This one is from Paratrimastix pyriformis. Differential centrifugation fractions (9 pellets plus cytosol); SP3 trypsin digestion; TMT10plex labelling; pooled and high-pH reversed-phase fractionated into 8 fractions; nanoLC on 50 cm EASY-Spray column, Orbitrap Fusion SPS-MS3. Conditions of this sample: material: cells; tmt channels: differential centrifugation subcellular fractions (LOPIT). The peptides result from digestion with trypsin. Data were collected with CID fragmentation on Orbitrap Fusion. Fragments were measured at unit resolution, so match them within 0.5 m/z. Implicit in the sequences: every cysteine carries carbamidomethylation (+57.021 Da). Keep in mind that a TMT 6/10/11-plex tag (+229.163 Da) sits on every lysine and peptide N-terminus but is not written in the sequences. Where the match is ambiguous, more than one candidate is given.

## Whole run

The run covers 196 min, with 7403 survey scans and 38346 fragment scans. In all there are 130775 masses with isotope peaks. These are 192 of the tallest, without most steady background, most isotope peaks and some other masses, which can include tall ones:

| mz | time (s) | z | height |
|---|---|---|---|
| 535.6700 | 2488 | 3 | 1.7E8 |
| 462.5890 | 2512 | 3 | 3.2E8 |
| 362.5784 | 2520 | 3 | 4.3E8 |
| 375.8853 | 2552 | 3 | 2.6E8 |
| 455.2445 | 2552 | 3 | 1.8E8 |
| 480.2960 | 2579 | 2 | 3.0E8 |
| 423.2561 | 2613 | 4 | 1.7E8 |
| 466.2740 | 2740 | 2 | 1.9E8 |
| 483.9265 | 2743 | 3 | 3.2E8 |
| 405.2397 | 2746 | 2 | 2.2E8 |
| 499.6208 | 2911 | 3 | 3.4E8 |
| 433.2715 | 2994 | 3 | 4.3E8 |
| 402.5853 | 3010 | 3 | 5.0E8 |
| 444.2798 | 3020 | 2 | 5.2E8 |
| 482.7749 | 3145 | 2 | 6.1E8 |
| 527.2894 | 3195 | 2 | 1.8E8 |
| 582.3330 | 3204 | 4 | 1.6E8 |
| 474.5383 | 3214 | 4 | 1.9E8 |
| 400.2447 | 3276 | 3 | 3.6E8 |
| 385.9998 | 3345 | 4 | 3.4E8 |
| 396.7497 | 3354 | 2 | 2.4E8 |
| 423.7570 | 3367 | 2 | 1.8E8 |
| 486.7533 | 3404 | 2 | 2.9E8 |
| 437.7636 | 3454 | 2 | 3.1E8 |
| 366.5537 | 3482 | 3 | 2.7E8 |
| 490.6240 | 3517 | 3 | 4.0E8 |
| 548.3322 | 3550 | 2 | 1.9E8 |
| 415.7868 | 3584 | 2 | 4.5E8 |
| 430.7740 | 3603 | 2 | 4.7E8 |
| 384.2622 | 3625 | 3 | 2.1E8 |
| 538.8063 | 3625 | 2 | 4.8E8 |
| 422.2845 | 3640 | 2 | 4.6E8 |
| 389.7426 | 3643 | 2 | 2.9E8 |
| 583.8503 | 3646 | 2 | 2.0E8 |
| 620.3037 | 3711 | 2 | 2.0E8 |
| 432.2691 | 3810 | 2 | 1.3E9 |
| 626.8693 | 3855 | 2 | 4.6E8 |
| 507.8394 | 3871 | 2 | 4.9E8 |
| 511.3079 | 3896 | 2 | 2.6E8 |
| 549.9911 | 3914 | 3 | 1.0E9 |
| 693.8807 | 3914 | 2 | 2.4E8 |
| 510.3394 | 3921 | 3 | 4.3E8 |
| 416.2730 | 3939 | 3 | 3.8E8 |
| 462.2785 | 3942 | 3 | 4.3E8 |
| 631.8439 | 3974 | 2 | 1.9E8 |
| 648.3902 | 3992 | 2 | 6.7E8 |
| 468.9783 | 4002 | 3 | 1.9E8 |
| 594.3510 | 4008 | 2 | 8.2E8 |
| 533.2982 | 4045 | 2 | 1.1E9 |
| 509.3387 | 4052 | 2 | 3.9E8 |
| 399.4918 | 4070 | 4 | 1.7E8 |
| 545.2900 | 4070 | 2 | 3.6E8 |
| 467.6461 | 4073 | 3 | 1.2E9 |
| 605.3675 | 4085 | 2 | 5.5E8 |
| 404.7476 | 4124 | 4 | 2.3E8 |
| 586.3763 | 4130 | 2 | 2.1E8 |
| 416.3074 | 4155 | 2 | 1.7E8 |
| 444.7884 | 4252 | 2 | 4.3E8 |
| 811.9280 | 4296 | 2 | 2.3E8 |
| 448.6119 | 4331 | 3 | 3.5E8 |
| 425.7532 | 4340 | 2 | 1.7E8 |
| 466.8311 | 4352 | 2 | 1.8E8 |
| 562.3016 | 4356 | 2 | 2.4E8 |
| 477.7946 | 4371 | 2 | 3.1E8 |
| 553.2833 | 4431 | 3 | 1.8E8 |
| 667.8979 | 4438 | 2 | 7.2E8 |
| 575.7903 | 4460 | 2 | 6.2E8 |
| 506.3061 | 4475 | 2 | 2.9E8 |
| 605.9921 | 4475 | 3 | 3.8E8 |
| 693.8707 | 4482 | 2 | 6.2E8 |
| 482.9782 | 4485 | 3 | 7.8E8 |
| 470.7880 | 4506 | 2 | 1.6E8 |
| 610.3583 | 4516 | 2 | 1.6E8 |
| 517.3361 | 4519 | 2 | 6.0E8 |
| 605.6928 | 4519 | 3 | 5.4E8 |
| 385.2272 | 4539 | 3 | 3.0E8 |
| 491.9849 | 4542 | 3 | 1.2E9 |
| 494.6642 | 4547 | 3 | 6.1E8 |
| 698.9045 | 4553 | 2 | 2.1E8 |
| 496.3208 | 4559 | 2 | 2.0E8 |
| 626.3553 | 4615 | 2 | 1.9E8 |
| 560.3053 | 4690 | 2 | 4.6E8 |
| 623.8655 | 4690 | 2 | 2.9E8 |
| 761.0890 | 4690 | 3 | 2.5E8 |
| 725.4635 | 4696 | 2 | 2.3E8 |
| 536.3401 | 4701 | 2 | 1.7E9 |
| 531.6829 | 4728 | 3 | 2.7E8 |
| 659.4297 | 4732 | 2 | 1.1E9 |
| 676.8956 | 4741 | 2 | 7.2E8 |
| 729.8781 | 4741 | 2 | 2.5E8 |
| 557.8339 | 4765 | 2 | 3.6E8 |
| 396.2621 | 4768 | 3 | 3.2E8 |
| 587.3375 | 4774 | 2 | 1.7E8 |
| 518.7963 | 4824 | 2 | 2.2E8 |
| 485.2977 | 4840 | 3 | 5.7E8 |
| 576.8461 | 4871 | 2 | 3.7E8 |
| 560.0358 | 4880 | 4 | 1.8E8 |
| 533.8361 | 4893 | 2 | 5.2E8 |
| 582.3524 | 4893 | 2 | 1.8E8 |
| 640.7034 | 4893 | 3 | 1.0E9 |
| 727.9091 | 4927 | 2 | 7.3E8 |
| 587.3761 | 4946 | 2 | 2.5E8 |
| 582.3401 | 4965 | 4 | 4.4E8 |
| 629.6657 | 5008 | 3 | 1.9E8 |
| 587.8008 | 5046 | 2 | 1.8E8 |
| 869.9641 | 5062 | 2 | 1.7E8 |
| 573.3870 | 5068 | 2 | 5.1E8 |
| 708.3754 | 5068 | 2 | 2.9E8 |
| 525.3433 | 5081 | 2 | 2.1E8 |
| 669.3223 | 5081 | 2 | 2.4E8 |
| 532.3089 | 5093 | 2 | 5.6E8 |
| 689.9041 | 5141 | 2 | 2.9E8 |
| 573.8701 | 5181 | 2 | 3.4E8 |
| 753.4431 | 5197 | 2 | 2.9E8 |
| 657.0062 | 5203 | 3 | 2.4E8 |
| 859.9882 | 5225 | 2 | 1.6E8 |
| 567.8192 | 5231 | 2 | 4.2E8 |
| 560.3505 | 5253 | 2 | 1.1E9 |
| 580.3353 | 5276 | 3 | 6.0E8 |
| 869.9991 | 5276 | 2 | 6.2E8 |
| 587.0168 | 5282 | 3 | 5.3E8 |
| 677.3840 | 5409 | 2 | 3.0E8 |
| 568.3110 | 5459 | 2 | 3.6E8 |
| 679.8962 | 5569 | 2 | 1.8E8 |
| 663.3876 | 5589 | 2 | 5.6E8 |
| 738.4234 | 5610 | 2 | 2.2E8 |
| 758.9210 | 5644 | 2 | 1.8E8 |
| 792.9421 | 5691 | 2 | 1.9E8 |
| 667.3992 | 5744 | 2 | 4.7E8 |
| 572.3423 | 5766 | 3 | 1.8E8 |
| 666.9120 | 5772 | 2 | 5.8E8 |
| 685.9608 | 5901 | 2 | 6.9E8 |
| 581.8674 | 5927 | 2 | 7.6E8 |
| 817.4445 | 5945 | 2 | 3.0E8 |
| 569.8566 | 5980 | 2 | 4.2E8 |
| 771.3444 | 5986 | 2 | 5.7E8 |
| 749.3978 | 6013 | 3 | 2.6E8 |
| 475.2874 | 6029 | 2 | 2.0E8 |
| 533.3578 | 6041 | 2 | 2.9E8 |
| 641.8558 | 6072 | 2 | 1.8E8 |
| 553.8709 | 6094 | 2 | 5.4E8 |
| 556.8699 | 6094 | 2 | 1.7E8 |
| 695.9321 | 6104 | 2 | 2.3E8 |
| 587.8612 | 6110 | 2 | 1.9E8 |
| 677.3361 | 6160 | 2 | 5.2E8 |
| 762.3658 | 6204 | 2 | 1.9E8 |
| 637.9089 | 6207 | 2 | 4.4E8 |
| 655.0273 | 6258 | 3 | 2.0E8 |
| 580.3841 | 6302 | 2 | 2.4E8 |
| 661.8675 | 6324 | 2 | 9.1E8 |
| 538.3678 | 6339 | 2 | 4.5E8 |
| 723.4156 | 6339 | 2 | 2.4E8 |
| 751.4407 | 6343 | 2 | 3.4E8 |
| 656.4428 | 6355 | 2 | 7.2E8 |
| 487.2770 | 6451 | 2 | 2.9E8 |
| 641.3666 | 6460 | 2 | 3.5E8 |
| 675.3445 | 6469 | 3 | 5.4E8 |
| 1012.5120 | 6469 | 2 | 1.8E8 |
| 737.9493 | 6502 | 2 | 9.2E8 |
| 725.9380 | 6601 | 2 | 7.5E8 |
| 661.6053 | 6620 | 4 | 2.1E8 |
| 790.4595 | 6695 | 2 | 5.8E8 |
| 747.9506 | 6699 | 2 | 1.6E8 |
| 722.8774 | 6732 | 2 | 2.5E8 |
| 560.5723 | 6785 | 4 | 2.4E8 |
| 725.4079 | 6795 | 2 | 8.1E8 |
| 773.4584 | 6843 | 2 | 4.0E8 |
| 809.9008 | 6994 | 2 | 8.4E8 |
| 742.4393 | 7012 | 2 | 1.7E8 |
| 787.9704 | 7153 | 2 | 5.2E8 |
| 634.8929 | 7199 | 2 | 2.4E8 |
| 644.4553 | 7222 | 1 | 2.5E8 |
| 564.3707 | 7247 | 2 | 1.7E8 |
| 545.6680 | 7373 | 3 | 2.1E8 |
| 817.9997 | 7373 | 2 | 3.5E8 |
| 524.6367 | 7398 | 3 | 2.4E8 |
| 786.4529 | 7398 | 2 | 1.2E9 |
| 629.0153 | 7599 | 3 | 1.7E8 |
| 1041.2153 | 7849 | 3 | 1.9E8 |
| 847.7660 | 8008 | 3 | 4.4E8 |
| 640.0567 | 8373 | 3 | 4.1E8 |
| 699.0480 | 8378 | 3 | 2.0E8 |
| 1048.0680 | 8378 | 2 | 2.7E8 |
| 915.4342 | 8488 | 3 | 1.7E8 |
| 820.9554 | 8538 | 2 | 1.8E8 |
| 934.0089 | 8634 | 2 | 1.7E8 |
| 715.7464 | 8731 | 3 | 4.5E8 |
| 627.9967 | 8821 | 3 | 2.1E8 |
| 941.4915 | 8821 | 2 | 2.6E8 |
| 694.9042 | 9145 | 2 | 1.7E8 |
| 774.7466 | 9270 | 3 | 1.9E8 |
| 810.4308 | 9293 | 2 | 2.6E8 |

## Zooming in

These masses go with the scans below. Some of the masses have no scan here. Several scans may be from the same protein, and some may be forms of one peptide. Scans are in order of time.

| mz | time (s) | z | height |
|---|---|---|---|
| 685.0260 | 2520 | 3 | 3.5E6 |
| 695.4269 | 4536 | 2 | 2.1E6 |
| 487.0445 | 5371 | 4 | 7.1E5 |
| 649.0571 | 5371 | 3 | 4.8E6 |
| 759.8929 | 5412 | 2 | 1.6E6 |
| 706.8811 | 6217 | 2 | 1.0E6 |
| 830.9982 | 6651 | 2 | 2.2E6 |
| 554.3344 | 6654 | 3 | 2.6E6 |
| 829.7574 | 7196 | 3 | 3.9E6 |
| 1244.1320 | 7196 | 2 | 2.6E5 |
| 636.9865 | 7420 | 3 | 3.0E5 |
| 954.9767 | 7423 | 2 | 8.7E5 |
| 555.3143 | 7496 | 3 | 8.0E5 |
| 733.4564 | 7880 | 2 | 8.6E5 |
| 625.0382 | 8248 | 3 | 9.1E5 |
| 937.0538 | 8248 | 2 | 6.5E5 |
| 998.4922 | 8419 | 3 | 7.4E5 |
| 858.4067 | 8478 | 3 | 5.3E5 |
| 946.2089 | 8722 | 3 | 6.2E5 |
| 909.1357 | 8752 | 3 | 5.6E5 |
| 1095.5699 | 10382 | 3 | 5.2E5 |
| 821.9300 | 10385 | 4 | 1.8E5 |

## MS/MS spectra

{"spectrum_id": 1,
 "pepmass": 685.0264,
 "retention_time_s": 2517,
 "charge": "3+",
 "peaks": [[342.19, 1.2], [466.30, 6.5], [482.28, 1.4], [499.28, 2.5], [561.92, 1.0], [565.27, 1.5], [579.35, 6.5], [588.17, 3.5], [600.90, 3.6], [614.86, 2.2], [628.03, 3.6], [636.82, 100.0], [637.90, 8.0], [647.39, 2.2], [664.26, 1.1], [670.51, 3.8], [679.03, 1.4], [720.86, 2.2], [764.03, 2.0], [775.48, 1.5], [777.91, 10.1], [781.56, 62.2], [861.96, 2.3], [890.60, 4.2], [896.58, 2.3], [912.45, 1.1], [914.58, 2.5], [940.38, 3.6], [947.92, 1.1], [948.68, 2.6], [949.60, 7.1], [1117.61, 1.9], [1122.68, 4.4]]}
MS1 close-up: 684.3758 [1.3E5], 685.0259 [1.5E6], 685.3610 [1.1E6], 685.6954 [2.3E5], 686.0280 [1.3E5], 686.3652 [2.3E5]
Proposed peptide: TTSQQRPEDPANPQVR (prob. 0.99)
Ion assignments: 466.30 = b6^2 | 499.28 = y4 | 579.35 = b8^2 | 628.03 = b9-H2O^2 | 636.82 = b9^2 | 647.39 = b4 | 720.86 = b11^2 | 775.48 = b5 | 777.91 = b12^2 | 781.56 = y7 | 861.96 = y15^2 | 890.60 = b14^2 | 896.58 = y8 | 914.58 = b6-NH3 | 1122.68 = y10

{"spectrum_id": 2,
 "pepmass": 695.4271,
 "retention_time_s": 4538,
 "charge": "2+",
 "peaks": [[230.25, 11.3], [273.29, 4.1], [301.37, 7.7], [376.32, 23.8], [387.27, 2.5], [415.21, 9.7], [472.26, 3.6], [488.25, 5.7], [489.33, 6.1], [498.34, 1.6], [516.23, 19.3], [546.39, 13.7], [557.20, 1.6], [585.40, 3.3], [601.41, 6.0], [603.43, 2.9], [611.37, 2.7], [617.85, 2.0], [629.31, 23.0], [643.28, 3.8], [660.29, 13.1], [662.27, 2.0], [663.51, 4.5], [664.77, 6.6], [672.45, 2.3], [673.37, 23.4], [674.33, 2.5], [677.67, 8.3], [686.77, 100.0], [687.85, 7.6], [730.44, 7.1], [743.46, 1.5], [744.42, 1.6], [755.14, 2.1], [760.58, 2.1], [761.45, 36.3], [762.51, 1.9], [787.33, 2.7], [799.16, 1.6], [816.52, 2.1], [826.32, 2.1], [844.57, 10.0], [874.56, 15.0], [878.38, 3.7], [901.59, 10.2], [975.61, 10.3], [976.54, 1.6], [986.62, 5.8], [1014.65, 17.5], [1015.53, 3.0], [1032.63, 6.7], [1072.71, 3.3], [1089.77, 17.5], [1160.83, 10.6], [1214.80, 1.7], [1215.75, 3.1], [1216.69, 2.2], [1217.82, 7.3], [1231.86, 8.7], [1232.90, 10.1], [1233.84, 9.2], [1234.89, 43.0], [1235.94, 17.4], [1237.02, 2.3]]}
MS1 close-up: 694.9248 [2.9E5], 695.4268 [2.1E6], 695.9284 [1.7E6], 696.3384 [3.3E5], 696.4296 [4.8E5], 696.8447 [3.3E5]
Proposed peptide: ANTITNGLK (prob. 0.99)
Ion assignments: 273.29 = a1 | 301.37 = b1 | 376.32 = y1 | 387.27 = a2 | 415.21 = b2 | 472.26 = y2-NH3 | 489.33 = y2 | 498.34 = b3-H2O | 516.23 = b3 | 546.39 = y3 | 601.41 = a4 | 611.37 = b4-H2O | 629.31 = b4 | 660.29 = y4 | 686.77 = prec-H2O^2 | 730.44 = b5 | 743.46 = y5-H2O | 761.45 = y5 | 762.51 = y5 M+1 | 816.52 = a6 | 844.57 = b6 | 874.56 = y6 | 901.59 = b7 | 975.61 = y7 | 976.54 = y7 M+1 | 986.62 = a8 | 1014.65 = b8 | 1015.53 = b8 M+1 | 1072.71 = y8-NH3 | 1089.77 = y8

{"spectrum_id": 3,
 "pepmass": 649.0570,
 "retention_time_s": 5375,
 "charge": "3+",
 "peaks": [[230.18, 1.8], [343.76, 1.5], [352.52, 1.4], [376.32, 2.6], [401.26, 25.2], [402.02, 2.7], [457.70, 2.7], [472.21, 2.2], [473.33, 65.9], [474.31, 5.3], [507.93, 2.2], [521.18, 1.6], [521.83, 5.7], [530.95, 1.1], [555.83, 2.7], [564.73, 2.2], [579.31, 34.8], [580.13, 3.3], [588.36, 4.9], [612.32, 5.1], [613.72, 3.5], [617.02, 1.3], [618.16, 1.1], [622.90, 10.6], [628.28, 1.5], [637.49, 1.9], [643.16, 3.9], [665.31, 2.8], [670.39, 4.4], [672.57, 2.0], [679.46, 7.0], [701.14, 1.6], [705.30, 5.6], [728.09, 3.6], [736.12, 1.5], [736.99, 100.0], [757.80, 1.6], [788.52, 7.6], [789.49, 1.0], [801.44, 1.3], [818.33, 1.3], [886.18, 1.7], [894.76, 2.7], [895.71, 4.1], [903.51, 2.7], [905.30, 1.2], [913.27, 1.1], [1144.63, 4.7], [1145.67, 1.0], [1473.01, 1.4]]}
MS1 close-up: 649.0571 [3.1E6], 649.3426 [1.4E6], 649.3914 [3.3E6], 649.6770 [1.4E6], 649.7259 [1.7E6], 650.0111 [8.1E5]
Proposed peptide: KVDLQDSLDPK (prob. 0.99)
Ion assignments: 376.32 = y1 | 401.26 = b3^2 | 473.33 = y2 | 474.31 = y2 M+1 | 521.83 = b5^2 | 579.31 = b6^2 | 588.36 = y3 | 622.90 = b7^2 | 643.16 = prec-H2O^3 | 670.39 = b8-H2O^2 | 679.46 = b8^2 | 728.09 = b9-H2O^2 | 736.99 = b9^2 | 788.52 = y5 | 789.49 = y5 M+1 | 903.51 = y6 | 1144.63 = y8 | 1145.67 = y8 M+1

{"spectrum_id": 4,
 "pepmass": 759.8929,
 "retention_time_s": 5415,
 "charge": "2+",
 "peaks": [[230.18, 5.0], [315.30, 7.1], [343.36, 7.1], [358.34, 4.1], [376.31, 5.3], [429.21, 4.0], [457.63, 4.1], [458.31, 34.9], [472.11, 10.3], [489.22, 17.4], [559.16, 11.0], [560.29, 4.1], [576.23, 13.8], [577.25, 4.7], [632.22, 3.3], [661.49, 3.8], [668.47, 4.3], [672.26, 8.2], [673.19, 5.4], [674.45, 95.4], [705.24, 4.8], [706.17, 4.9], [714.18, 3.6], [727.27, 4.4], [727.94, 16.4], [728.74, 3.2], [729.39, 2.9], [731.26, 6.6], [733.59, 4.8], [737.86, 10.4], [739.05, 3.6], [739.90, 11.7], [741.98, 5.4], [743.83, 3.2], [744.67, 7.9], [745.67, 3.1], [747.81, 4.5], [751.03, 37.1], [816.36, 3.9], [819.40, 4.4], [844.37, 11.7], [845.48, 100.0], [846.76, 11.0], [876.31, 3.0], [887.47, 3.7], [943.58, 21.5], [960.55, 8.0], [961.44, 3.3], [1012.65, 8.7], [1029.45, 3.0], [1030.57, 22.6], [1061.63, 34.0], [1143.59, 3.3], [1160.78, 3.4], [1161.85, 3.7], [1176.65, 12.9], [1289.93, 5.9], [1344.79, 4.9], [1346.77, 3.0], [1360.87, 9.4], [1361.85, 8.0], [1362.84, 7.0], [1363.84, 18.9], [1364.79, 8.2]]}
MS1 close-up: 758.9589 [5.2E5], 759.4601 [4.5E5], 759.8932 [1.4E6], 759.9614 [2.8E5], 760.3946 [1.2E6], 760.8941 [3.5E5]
Proposed peptide: LDTDGLVSPGCR (prob. 0.99)
Ion assignments: 315.30 = a1 | 343.36 = b1 | 458.31 = b2 | 472.11 = y4-NH3 or y9-H2O^2 | 489.22 = y4 | 559.16 = b3 or y5-NH3 | 576.23 = y5 | 577.25 = y5 M+1 | 674.45 = b4 | 731.26 = b5 | 751.03 = prec-H2O^2 | 844.37 = b6 | 845.48 = y8 | 943.58 = b7 | 960.55 = y9 | 961.44 = y9 M+1 | 1012.65 = b8-H2O | 1030.57 = b8 | 1061.63 = y10 | 1176.65 = y11 | 1344.79 = b11

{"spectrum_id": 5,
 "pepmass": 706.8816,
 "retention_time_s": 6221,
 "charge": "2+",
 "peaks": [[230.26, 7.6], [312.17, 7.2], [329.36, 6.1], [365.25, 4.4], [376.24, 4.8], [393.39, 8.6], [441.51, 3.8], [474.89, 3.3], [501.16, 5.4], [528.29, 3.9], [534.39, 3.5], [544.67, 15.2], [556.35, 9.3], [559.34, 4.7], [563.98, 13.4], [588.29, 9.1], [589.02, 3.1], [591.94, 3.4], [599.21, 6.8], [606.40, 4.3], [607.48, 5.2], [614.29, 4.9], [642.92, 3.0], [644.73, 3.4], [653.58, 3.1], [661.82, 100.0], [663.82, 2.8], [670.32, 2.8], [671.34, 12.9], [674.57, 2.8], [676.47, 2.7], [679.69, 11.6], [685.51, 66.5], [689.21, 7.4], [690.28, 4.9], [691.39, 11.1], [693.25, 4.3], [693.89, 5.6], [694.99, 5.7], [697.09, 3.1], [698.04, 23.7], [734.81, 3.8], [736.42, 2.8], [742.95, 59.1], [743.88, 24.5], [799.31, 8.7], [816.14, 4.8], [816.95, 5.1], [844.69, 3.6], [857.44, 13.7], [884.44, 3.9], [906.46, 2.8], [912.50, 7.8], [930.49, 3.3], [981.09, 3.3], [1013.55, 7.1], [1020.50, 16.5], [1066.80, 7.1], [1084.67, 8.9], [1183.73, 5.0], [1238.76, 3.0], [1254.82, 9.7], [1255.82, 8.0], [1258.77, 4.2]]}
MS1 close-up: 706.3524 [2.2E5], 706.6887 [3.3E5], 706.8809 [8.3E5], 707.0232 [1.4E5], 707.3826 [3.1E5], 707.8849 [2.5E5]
Proposed peptide: YYWGITAPGR (prob. 0.98)
Ion assignments: 312.17 = y3-NH3 | 365.25 = a1 | 393.39 = b1 | 528.29 = a2 | 556.35 = b2 | 614.29 = y6 | 671.34 = y7 | 698.04 = prec-H2O^2 | 799.31 = b4 | 857.44 = y8 | 912.50 = b5 | 1013.55 = b6 | 1020.50 = y9 | 1084.67 = b7 | 1238.76 = b9

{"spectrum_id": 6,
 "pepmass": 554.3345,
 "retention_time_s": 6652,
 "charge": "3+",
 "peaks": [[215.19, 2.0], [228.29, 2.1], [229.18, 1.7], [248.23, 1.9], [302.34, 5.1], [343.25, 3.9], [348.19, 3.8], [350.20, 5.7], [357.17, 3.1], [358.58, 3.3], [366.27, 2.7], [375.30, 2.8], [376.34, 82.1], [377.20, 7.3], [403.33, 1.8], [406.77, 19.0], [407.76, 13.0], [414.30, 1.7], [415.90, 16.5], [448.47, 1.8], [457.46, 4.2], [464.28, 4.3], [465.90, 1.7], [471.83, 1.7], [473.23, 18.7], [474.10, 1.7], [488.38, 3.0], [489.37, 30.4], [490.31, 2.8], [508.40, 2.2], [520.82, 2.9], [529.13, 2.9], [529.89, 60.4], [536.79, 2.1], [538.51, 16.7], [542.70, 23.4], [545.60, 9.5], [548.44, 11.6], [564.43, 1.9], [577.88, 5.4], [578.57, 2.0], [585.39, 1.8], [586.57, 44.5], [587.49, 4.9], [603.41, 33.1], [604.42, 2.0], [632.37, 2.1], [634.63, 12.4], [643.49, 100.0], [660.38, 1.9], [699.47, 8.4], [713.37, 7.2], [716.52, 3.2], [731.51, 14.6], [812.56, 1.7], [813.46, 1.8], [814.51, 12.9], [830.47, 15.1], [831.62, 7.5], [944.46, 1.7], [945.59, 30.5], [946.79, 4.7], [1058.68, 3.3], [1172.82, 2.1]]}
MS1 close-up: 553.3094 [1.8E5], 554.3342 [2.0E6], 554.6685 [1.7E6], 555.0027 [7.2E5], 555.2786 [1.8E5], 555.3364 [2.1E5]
Proposed peptide: LAETSVDLNLK (prob. 0.99)
Ion assignments: 302.34 = y3^2 | 343.25 = b1 | 366.27 = b5^2 | 376.34 = y1 | 377.20 = y1 M+1 | 406.77 = b6-H2O^2 | 414.30 = b2 | 415.90 = b6^2 | 464.28 = b7-H2O^2 | 473.23 = b7^2 | 489.37 = y2 | 490.31 = y2 M+1 | 520.82 = b8-H2O^2 | 529.89 = b8^2 | 548.44 = prec-H2O^3 | 577.88 = b9-H2O^2 | 586.57 = b9^2 or y3-NH3 | 603.41 = y3 | 604.42 = y3 M+1 | 634.63 = b10-H2O^2 | 643.49 = b10^2 | 699.47 = y4-NH3 | 713.37 = b5-H2O | 716.52 = y4 | 731.51 = b5 | 814.51 = y5-NH3 | 830.47 = b6 | 945.59 = b7 | 1058.68 = b8 | 1172.82 = b9

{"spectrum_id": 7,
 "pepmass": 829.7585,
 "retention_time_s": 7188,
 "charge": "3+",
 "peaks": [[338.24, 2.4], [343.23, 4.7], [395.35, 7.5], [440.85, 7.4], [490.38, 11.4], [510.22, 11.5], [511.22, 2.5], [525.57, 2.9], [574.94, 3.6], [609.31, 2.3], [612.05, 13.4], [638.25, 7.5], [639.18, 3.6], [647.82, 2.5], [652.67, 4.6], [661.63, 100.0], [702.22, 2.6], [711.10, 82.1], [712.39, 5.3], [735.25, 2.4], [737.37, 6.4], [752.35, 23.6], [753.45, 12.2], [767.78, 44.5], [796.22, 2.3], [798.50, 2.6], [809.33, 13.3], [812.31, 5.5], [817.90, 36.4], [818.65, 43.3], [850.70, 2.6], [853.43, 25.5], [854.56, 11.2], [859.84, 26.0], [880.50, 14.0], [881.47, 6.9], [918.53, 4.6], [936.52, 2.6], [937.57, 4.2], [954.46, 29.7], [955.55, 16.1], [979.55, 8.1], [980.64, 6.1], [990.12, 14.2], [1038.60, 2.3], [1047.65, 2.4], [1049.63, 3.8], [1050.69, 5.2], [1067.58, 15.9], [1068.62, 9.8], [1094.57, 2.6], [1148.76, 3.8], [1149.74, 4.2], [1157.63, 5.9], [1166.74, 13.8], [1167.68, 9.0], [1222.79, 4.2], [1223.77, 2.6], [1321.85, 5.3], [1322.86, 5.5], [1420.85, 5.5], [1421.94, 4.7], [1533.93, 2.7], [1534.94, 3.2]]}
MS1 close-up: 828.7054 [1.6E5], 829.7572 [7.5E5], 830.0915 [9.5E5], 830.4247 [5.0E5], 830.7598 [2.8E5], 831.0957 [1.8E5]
Proposed peptide: YSETGIVDQVVLTTNQDGYR (prob. 0.99)
Ion assignments: 338.24 = y2 | 395.35 = y3 | 490.38 = b7^2 | 510.22 = y4 | 511.22 = y4 M+1 | 574.94 = y10-H2O^2 | 609.31 = b3 | 612.05 = b9^2 | 638.25 = y5 | 639.18 = y5 M+1 | 661.63 = b10^2 | 711.10 = b11^2 | 752.35 = y6 | 753.45 = y6 M+1 | 767.78 = b12^2 | 817.90 = b13^2 | 853.43 = y7 | 854.56 = y7 M+1 | 880.50 = b6 | 881.47 = b6 M+1 | 936.52 = y8-H2O | 954.46 = y8 | 955.55 = y8 M+1 | 979.55 = b7 | 1049.63 = y9-H2O | 1067.58 = y9 | 1068.62 = y9 M+1 | 1094.57 = b8 | 1166.74 = y10 | 1167.68 = y10 M+1 | 1222.79 = b9 | 1223.77 = b9 M+1 | 1321.85 = b10 | 1322.86 = b10 M+1 | 1420.85 = b11 | 1421.94 = b11 M+1 | 1533.93 = b12 | 1534.94 = b12 M+1

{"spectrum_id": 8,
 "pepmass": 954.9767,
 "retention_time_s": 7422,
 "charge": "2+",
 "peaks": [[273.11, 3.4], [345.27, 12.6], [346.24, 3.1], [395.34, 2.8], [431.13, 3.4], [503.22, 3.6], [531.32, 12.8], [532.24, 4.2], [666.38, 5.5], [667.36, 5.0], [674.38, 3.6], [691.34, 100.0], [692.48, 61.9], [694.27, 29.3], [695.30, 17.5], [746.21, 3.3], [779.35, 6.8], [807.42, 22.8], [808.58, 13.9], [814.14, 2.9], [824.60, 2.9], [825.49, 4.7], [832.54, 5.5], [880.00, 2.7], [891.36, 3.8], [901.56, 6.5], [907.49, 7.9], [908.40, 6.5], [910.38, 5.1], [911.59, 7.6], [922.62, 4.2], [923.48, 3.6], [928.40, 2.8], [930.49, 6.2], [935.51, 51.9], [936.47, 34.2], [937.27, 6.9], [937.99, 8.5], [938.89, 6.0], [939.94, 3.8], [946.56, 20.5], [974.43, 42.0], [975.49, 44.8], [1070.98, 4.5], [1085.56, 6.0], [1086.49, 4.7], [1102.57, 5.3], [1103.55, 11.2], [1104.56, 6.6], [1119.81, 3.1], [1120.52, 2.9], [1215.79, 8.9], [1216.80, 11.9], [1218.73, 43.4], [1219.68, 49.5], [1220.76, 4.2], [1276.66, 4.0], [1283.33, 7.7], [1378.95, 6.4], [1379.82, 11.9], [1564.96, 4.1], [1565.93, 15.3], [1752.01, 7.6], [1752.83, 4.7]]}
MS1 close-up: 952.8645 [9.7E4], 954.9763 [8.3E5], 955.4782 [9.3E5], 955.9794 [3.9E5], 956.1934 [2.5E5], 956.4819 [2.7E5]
Proposed peptide: DWYLQPADGWSSVR (prob. 0.99)
Ion assignments: 345.27 = b1 | 503.22 = a2 | 531.32 = b2 | 532.24 = b2 M+1 | 666.38 = a3 | 674.38 = y6-NH3 | 691.34 = y6 | 694.27 = b3 | 779.35 = a4 | 807.42 = b4 | 808.58 = b4 M+1 | 907.49 = a5 | 935.51 = b5 | 936.47 = b5 M+1 | 974.43 = y9 | 1102.57 = y10 | 1103.55 = b7 | 1104.56 = b7 M+1 | 1215.79 = y11 | 1218.73 = b8

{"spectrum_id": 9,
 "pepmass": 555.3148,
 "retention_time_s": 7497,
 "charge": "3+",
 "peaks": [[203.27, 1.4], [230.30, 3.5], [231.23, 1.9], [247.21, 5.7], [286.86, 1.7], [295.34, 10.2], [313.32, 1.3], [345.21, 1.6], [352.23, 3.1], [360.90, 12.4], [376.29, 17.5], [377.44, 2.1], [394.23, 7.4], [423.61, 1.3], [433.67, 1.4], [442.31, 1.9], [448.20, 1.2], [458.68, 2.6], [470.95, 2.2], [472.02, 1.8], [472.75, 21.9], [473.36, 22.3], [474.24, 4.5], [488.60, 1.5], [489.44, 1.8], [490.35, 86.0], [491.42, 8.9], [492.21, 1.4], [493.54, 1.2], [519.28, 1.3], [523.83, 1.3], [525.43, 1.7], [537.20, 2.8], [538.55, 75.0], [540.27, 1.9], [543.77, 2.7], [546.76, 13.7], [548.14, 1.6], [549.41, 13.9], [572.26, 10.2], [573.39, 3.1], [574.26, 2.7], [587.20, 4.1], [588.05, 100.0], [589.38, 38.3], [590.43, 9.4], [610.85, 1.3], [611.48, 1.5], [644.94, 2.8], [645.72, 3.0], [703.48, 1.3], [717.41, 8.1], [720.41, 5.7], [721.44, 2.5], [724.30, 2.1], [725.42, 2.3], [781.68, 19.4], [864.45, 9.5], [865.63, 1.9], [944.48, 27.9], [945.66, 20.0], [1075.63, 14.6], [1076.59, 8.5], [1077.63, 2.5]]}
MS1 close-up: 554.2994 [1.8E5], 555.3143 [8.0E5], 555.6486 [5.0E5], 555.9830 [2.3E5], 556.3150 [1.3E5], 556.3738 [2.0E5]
Proposed peptide: AFYLGYMVNK (prob. 0.99)
Ion assignments: 295.34 = y3^2 | 360.90 = y4^2 | 376.29 = y1 | 377.44 = y1 M+1 | 470.95 = y6^2 | 472.75 = b6^2 | 490.35 = y2 | 491.42 = y2 M+1 | 538.55 = b7^2 | 549.41 = prec-H2O^3 | 588.05 = b8^2 | 589.38 = y3 | 590.43 = y3 M+1 | 644.94 = b9^2 | 720.41 = y4 | 721.44 = y4 M+1 | 724.30 = b4 | 944.48 = b6 | 945.66 = b6 M+1 | 1075.63 = b7 | 1076.59 = b7 M+1

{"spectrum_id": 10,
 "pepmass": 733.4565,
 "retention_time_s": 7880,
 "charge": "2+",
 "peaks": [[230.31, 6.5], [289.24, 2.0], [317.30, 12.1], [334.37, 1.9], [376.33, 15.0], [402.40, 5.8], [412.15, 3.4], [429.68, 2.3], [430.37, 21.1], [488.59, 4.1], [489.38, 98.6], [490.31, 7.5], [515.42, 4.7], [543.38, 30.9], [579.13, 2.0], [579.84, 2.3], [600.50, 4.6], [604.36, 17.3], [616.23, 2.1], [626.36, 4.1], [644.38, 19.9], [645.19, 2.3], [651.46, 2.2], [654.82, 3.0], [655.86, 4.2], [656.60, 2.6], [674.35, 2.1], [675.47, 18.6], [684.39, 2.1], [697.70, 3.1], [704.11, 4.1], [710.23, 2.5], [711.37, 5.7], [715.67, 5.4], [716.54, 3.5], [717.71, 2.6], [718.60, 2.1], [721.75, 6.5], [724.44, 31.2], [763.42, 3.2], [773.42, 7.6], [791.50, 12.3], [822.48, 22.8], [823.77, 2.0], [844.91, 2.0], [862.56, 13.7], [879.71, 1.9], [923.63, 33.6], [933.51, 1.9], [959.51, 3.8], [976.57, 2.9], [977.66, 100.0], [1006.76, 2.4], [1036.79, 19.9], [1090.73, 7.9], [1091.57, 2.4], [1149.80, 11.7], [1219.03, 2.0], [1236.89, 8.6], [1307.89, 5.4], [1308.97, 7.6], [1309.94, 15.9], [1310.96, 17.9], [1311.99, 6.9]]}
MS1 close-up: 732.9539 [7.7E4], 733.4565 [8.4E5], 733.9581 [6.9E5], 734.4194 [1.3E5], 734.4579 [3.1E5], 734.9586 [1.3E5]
Proposed peptide: SLLTFADLK (prob. 0.99)
Ion assignments: 289.24 = a1 | 317.30 = b1 | 376.33 = y1 | 402.40 = a2 | 430.37 = b2 | 489.38 = y2 | 490.31 = y2 M+1 | 515.42 = a3 | 543.38 = b3 | 604.36 = y3 | 626.36 = b4-H2O | 644.38 = b4 | 645.19 = b4 M+1 | 675.47 = y4 | 724.44 = prec-H2O^2 | 791.50 = b5 | 822.48 = y5 | 862.56 = b6 | 923.63 = y6 | 959.51 = b7-H2O | 977.66 = b7 | 1036.79 = y7 | 1090.73 = b8 | 1091.57 = b8 M+1 | 1149.80 = y8

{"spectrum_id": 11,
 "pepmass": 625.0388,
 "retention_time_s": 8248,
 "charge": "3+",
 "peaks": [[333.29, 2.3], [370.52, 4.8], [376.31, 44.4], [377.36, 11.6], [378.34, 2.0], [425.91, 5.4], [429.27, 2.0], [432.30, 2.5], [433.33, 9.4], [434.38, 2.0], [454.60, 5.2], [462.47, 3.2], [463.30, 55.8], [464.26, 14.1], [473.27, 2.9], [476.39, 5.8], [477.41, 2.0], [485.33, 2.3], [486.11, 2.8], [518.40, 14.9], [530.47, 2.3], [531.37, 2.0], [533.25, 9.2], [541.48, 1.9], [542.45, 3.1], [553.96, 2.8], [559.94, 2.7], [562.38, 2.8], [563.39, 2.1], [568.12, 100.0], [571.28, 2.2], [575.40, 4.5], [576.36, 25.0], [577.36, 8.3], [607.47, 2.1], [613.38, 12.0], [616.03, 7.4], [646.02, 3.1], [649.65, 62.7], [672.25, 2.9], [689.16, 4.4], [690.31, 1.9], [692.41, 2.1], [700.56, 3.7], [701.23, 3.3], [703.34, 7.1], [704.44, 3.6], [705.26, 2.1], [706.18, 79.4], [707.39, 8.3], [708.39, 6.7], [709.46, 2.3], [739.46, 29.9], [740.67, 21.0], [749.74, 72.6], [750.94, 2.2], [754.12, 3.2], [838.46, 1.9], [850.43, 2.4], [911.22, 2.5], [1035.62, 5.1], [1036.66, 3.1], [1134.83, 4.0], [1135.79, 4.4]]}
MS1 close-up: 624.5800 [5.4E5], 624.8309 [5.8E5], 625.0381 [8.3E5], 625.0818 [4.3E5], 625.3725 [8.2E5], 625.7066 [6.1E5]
Proposed peptide: FVVQFGQVYISK (prob. 0.99)
Ion assignments: 376.31 = y1 | 377.36 = y1 M+1 | 463.30 = y2 | 464.26 = y2 M+1 | 476.39 = b2 | 477.41 = b2 M+1 | 518.40 = b7^2 | 568.12 = b8^2 | 575.40 = b3 | 576.36 = y3 | 577.36 = y3 M+1 | 649.65 = b9^2 or y9^2 | 706.18 = b10^2 | 739.46 = y4 | 749.74 = b11^2 | 838.46 = y5 | 850.43 = b5 | 1035.62 = b7 | 1036.66 = b7 M+1

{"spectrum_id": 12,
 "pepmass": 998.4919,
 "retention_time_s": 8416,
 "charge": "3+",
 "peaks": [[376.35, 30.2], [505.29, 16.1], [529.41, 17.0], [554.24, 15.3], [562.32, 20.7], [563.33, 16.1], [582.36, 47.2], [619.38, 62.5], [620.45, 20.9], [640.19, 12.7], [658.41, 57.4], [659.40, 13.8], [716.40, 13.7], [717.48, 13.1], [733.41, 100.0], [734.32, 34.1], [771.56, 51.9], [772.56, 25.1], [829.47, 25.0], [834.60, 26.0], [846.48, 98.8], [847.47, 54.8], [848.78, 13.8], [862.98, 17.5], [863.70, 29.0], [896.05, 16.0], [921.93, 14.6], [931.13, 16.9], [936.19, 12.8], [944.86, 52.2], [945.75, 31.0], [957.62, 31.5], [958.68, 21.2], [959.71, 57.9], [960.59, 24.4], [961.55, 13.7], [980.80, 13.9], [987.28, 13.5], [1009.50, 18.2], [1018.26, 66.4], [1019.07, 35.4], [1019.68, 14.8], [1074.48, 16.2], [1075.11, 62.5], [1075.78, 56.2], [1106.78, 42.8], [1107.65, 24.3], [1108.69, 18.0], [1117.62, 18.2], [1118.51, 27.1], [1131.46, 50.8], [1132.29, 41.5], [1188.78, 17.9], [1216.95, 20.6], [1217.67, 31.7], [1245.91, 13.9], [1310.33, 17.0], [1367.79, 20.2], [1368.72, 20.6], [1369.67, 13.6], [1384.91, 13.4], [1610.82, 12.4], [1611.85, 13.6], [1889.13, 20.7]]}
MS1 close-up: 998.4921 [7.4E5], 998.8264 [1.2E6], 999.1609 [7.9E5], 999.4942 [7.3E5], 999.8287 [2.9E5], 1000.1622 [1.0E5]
Proposed peptide: DLAELGECSYDQGGYFIINGGEK (prob. 0.99)
Ion assignments: 376.35 = y1 | 505.29 = y2 | 529.41 = b3 | 562.32 = y3 | 619.38 = y4 | 620.45 = y4 M+1 | 658.41 = b4 | 659.40 = b4 M+1 | 716.40 = y5-NH3 | 733.41 = y5 | 734.32 = y5 M+1 | 771.56 = b5 | 772.56 = b5 M+1 | 829.47 = y6-NH3 | 834.60 = b13^2 | 846.48 = y6 | 847.47 = y6 M+1 | 862.98 = b14^2 | 944.86 = b15^2 | 957.62 = b7 | 958.68 = b7 M+1 | 959.71 = y7 | 960.59 = y7 M+1 | 1018.26 = b16^2 | 1074.48 = b17^2 or y17-H2O^2 | 1106.78 = y8 | 1107.65 = y8 M+1 | 1117.62 = b8 | 1131.46 = b18^2 | 1216.95 = b20^2 | 1367.79 = b10 | 1368.72 = b10 M+1 | 1610.82 = b12 | 1611.85 = b12 M+1

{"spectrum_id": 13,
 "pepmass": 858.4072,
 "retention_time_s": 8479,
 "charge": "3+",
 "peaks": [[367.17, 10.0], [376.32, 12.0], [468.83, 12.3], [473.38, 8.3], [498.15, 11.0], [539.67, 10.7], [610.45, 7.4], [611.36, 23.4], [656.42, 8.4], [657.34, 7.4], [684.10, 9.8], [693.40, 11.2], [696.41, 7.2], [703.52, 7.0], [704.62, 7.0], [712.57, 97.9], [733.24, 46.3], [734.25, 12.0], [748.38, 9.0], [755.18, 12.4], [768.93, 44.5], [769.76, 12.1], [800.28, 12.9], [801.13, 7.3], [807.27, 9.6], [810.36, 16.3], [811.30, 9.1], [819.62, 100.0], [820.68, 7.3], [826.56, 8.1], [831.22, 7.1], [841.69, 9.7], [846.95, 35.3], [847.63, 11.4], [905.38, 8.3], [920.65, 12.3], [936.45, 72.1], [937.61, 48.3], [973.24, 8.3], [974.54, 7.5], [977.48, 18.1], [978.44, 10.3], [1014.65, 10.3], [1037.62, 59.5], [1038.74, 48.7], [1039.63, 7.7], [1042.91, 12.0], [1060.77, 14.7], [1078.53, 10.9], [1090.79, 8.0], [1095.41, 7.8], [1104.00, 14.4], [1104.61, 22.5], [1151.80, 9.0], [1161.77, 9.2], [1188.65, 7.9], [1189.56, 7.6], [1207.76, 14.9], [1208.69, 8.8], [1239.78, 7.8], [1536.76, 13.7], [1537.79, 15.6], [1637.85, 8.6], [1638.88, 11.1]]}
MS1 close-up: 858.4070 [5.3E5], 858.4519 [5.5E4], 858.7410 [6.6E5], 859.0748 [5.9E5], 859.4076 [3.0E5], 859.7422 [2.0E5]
Proposed peptide: QEDMPFTCQGITPDLIMNPH (prob. 0.90)
Ion assignments: 367.17 = y3 | 468.83 = y8^2 | 498.15 = y4 | 611.36 = y5 | 684.10 = b9^2 | 703.52 = b10-H2O^2 | 712.57 = b10^2 | 733.24 = b4 | 734.25 = b4 M+1 | 748.38 = y13^2 | 768.93 = b11^2 | 810.36 = b12-H2O^2 | 819.62 = b12^2 | 936.45 = y8 | 937.61 = y8 M+1 | 973.24 = b15-H2O^2 | 977.48 = b6 | 978.44 = b6 M+1 | 1037.62 = y9 | 1078.53 = b7 | 1104.00 = b17^2 | 1207.76 = y11 | 1208.69 = y11 M+1 | 1536.76 = b11 | 1537.79 = b11 M+1 | 1637.85 = b12

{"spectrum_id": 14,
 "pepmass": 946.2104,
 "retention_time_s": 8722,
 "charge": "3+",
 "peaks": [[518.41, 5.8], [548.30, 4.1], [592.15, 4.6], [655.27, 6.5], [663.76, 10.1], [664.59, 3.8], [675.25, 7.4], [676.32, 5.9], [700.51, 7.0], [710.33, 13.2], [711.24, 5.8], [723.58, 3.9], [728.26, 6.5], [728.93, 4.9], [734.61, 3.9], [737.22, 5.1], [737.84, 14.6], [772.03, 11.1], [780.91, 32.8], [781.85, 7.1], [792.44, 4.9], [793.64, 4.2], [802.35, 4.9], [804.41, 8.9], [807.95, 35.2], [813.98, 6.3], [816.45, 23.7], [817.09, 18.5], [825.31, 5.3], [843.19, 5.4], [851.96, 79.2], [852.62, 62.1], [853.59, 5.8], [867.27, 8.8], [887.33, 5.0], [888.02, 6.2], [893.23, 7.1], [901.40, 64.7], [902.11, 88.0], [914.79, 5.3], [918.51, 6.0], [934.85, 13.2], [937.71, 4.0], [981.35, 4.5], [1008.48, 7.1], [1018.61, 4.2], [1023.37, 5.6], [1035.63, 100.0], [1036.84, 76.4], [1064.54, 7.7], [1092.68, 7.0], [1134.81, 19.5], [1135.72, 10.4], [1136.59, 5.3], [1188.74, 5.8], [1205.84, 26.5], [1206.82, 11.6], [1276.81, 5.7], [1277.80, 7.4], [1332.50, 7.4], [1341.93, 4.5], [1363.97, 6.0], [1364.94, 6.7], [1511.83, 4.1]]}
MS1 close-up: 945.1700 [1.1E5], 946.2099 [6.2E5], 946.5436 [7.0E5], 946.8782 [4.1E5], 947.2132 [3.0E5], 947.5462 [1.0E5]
Proposed peptide: IKPALGGSGSFSAAVPLDQFFIR (prob. 0.99)
Ion assignments: 518.41 = y8^2 | 592.15 = b8^2 | 663.76 = b10^2 | 700.51 = b2 | 710.33 = y5 | 711.24 = y5 M+1 | 737.84 = b11^2 | 772.03 = b12-H2O^2 | 780.91 = b12^2 | 807.95 = b13-H2O^2 or b13-NH3^2 | 816.45 = b13^2 | 851.96 = b14^2 | 901.40 = b15^2 | 1018.61 = y8-NH3 | 1035.63 = y8 | 1134.81 = y9 | 1135.72 = y9 M+1 | 1188.74 = y10-NH3 | 1205.84 = y10 | 1206.82 = y10 M+1 | 1276.81 = y11 | 1363.97 = y12

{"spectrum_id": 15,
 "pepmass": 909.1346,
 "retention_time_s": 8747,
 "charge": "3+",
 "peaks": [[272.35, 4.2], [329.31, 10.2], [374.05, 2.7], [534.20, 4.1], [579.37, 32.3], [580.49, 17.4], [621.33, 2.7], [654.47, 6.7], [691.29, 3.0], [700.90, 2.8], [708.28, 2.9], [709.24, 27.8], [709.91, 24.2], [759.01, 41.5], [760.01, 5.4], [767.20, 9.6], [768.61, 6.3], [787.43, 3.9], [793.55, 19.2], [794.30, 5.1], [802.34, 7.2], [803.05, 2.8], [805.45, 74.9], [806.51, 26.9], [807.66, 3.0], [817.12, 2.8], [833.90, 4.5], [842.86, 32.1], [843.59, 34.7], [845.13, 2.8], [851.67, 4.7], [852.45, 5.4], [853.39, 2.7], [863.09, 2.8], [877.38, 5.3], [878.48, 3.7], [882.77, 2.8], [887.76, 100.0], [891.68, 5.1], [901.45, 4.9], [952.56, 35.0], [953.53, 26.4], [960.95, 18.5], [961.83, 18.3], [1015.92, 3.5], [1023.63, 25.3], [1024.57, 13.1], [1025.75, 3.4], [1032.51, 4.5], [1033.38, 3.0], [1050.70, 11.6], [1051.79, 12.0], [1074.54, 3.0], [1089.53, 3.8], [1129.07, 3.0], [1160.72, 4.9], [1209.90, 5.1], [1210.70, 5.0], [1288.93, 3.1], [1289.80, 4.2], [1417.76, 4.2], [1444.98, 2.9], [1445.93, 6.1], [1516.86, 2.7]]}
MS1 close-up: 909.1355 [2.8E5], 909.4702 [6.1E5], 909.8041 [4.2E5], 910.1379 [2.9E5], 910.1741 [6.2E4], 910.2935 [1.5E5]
Proposed peptide: VPTMQDMGAQEVSVAFPEPPLPR (prob. 0.99)
Ion assignments: 329.31 = b1 | 579.37 = y5 | 709.24 = b11^2 | 759.01 = b12^2 | 787.43 = y7-H2O | 793.55 = b13-H2O^2 | 802.34 = b13^2 | 805.45 = y7 | 806.51 = y7 M+1 | 842.86 = b14-H2O^2 | 887.76 = b15^2 | 901.45 = b6 | 952.56 = y8 | 953.53 = y8 M+1 | 960.95 = b16^2 | 1023.63 = y9 | 1024.57 = y9 M+1 | 1032.51 = b7 | 1033.38 = b7 M+1 | 1089.53 = b8 | 1160.72 = b9 | 1417.76 = b11 | 1516.86 = b12

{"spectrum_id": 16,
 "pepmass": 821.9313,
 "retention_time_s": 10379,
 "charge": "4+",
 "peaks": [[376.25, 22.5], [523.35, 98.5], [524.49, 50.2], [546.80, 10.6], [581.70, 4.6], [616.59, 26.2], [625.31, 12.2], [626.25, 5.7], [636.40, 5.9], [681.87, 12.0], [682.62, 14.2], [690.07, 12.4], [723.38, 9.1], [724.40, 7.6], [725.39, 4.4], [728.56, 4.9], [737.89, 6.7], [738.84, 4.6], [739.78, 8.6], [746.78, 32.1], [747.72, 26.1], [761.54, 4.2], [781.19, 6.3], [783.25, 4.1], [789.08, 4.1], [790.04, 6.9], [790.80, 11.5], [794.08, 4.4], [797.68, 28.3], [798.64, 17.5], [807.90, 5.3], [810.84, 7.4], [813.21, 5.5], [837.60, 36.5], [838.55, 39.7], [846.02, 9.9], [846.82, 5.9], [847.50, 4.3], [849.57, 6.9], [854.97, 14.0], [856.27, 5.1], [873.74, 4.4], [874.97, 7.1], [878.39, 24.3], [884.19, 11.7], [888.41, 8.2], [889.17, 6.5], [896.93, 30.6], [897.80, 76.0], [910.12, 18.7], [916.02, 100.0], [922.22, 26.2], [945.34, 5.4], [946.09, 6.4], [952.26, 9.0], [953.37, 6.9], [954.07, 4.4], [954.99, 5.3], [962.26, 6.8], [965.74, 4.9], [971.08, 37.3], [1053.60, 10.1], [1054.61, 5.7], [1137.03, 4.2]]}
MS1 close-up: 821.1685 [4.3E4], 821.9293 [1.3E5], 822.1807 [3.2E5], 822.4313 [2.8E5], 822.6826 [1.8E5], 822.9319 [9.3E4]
Proposed peptide: ELSQADFASAIESITNPEEGTAASLFK (prob. 0.90)
Ion assignments: 376.25 = y1 | 523.35 = y2 | 636.40 = y3 | 681.87 = b11^2 | 690.07 = y11^2 | 723.38 = y4 | 746.78 = y12^2 or b12^2 | 790.04 = b13^2 | 797.68 = y13^2 | 837.60 = b14-H2O^2 | 847.50 = y6-H2O | 896.93 = b15^2 | 897.80 = y15^2 | 962.26 = y16^2

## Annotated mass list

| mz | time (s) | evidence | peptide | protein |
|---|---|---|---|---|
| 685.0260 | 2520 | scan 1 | TTSQQRPEDPANPQVR | DNA-directed RNA polymerase subunit beta (A0ABQ8UHD9) |
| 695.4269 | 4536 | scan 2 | ANTITNGLK | DNA-directed RNA polymerase subunit beta (A0ABQ8UHD9) |
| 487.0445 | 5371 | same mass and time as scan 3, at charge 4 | KVDLQDSLDPK | Autophagy-related protein 7 (A0ABQ8UU37) |
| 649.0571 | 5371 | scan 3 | KVDLQDSLDPK | Autophagy-related protein 7 (A0ABQ8UU37) |
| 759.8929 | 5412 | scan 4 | LDTDGLVSPGCR | DNA-directed RNA polymerase subunit beta (A0ABQ8UHD9) |
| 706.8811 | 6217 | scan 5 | YYWGITAPGR | Uncharacterized protein (A0ABQ8USZ1) |
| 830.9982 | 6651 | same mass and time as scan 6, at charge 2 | LAETSVDLNLK | Autophagy-related protein 7 (A0ABQ8UU37) |
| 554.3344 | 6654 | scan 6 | LAETSVDLNLK | Autophagy-related protein 7 (A0ABQ8UU37) |
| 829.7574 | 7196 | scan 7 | YSETGIVDQVVLTTNQDGYR | DNA-directed RNA polymerase subunit beta (A0ABQ8UHD9) |
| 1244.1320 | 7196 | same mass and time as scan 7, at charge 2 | YSETGIVDQVVLTTNQDGYR | DNA-directed RNA polymerase subunit beta (A0ABQ8UHD9) |
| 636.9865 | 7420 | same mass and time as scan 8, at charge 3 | DWYLQPADGWSSVR | Uncharacterized protein (A0ABQ8USZ1) |
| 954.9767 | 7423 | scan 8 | DWYLQPADGWSSVR | Uncharacterized protein (A0ABQ8USZ1) |
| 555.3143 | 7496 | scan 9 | AFYLGYMVNK | DNA-directed RNA polymerase subunit beta (A0ABQ8UHD9) |
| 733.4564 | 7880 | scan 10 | SLLTFADLK | Autophagy-related protein 7 (A0ABQ8UU37) |
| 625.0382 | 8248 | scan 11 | FVVQFGQVYISK | DNA-directed RNA polymerase subunit beta (A0ABQ8UHD9) |
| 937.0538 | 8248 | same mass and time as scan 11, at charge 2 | FVVQFGQVYISK | DNA-directed RNA polymerase subunit beta (A0ABQ8UHD9) |
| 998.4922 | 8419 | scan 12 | DLAELGECSYDQGGYFIINGGEK | DNA-directed RNA polymerase subunit beta (A0ABQ8UHD9) |
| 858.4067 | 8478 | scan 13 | QEDMPFTCQGITPDLIMNPH | DNA-directed RNA polymerase subunit beta (A0ABQ8UHD9) |
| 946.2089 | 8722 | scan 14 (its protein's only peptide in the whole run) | IKPALGGSGSFSAAVPLDQFFIR | TBCC domain-containing protein 1 (A0ABQ8UVI7) (rests on one peptide) |
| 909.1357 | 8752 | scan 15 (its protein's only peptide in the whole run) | VPTMQDMGAQEVSVAFPEPPLPR | EamA domain-containing protein (A0ABQ8ULK6) (rests on one peptide) |
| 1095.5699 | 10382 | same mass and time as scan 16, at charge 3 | ELSQADFASAIESITNPEEGTAASLFK | Uncharacterized protein (A0ABQ8USZ1) |
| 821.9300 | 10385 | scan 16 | ELSQADFASAIESITNPEEGTAASLFK | Uncharacterized protein (A0ABQ8USZ1) |

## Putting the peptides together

- Scans 1, 2, 4, 7, 9, 11, 12 and 13: 8 peptides of DNA-directed RNA polymerase subunit beta (PAPYR_7509, A0ABQ8UHD9). These scans cover residues 83-94, 172-194, 361-370, 436-444, 854-865, 876-891, 904-923 and 957-976 of its 1202 residues.
- Scans 3, 6 and 10: 3 peptides of Autophagy-related protein 7 (PAPYR_2520, A0ABQ8UU37). These scans cover residues 126-134, 300-310 and 312-322 of its 727 residues.
- Scans 5, 8 and 16: 3 peptides of Uncharacterized protein (PAPYR_1760, A0ABQ8USZ1). These scans cover residues 597-623, 1261-1270 and 2054-2067 of its 2083 residues.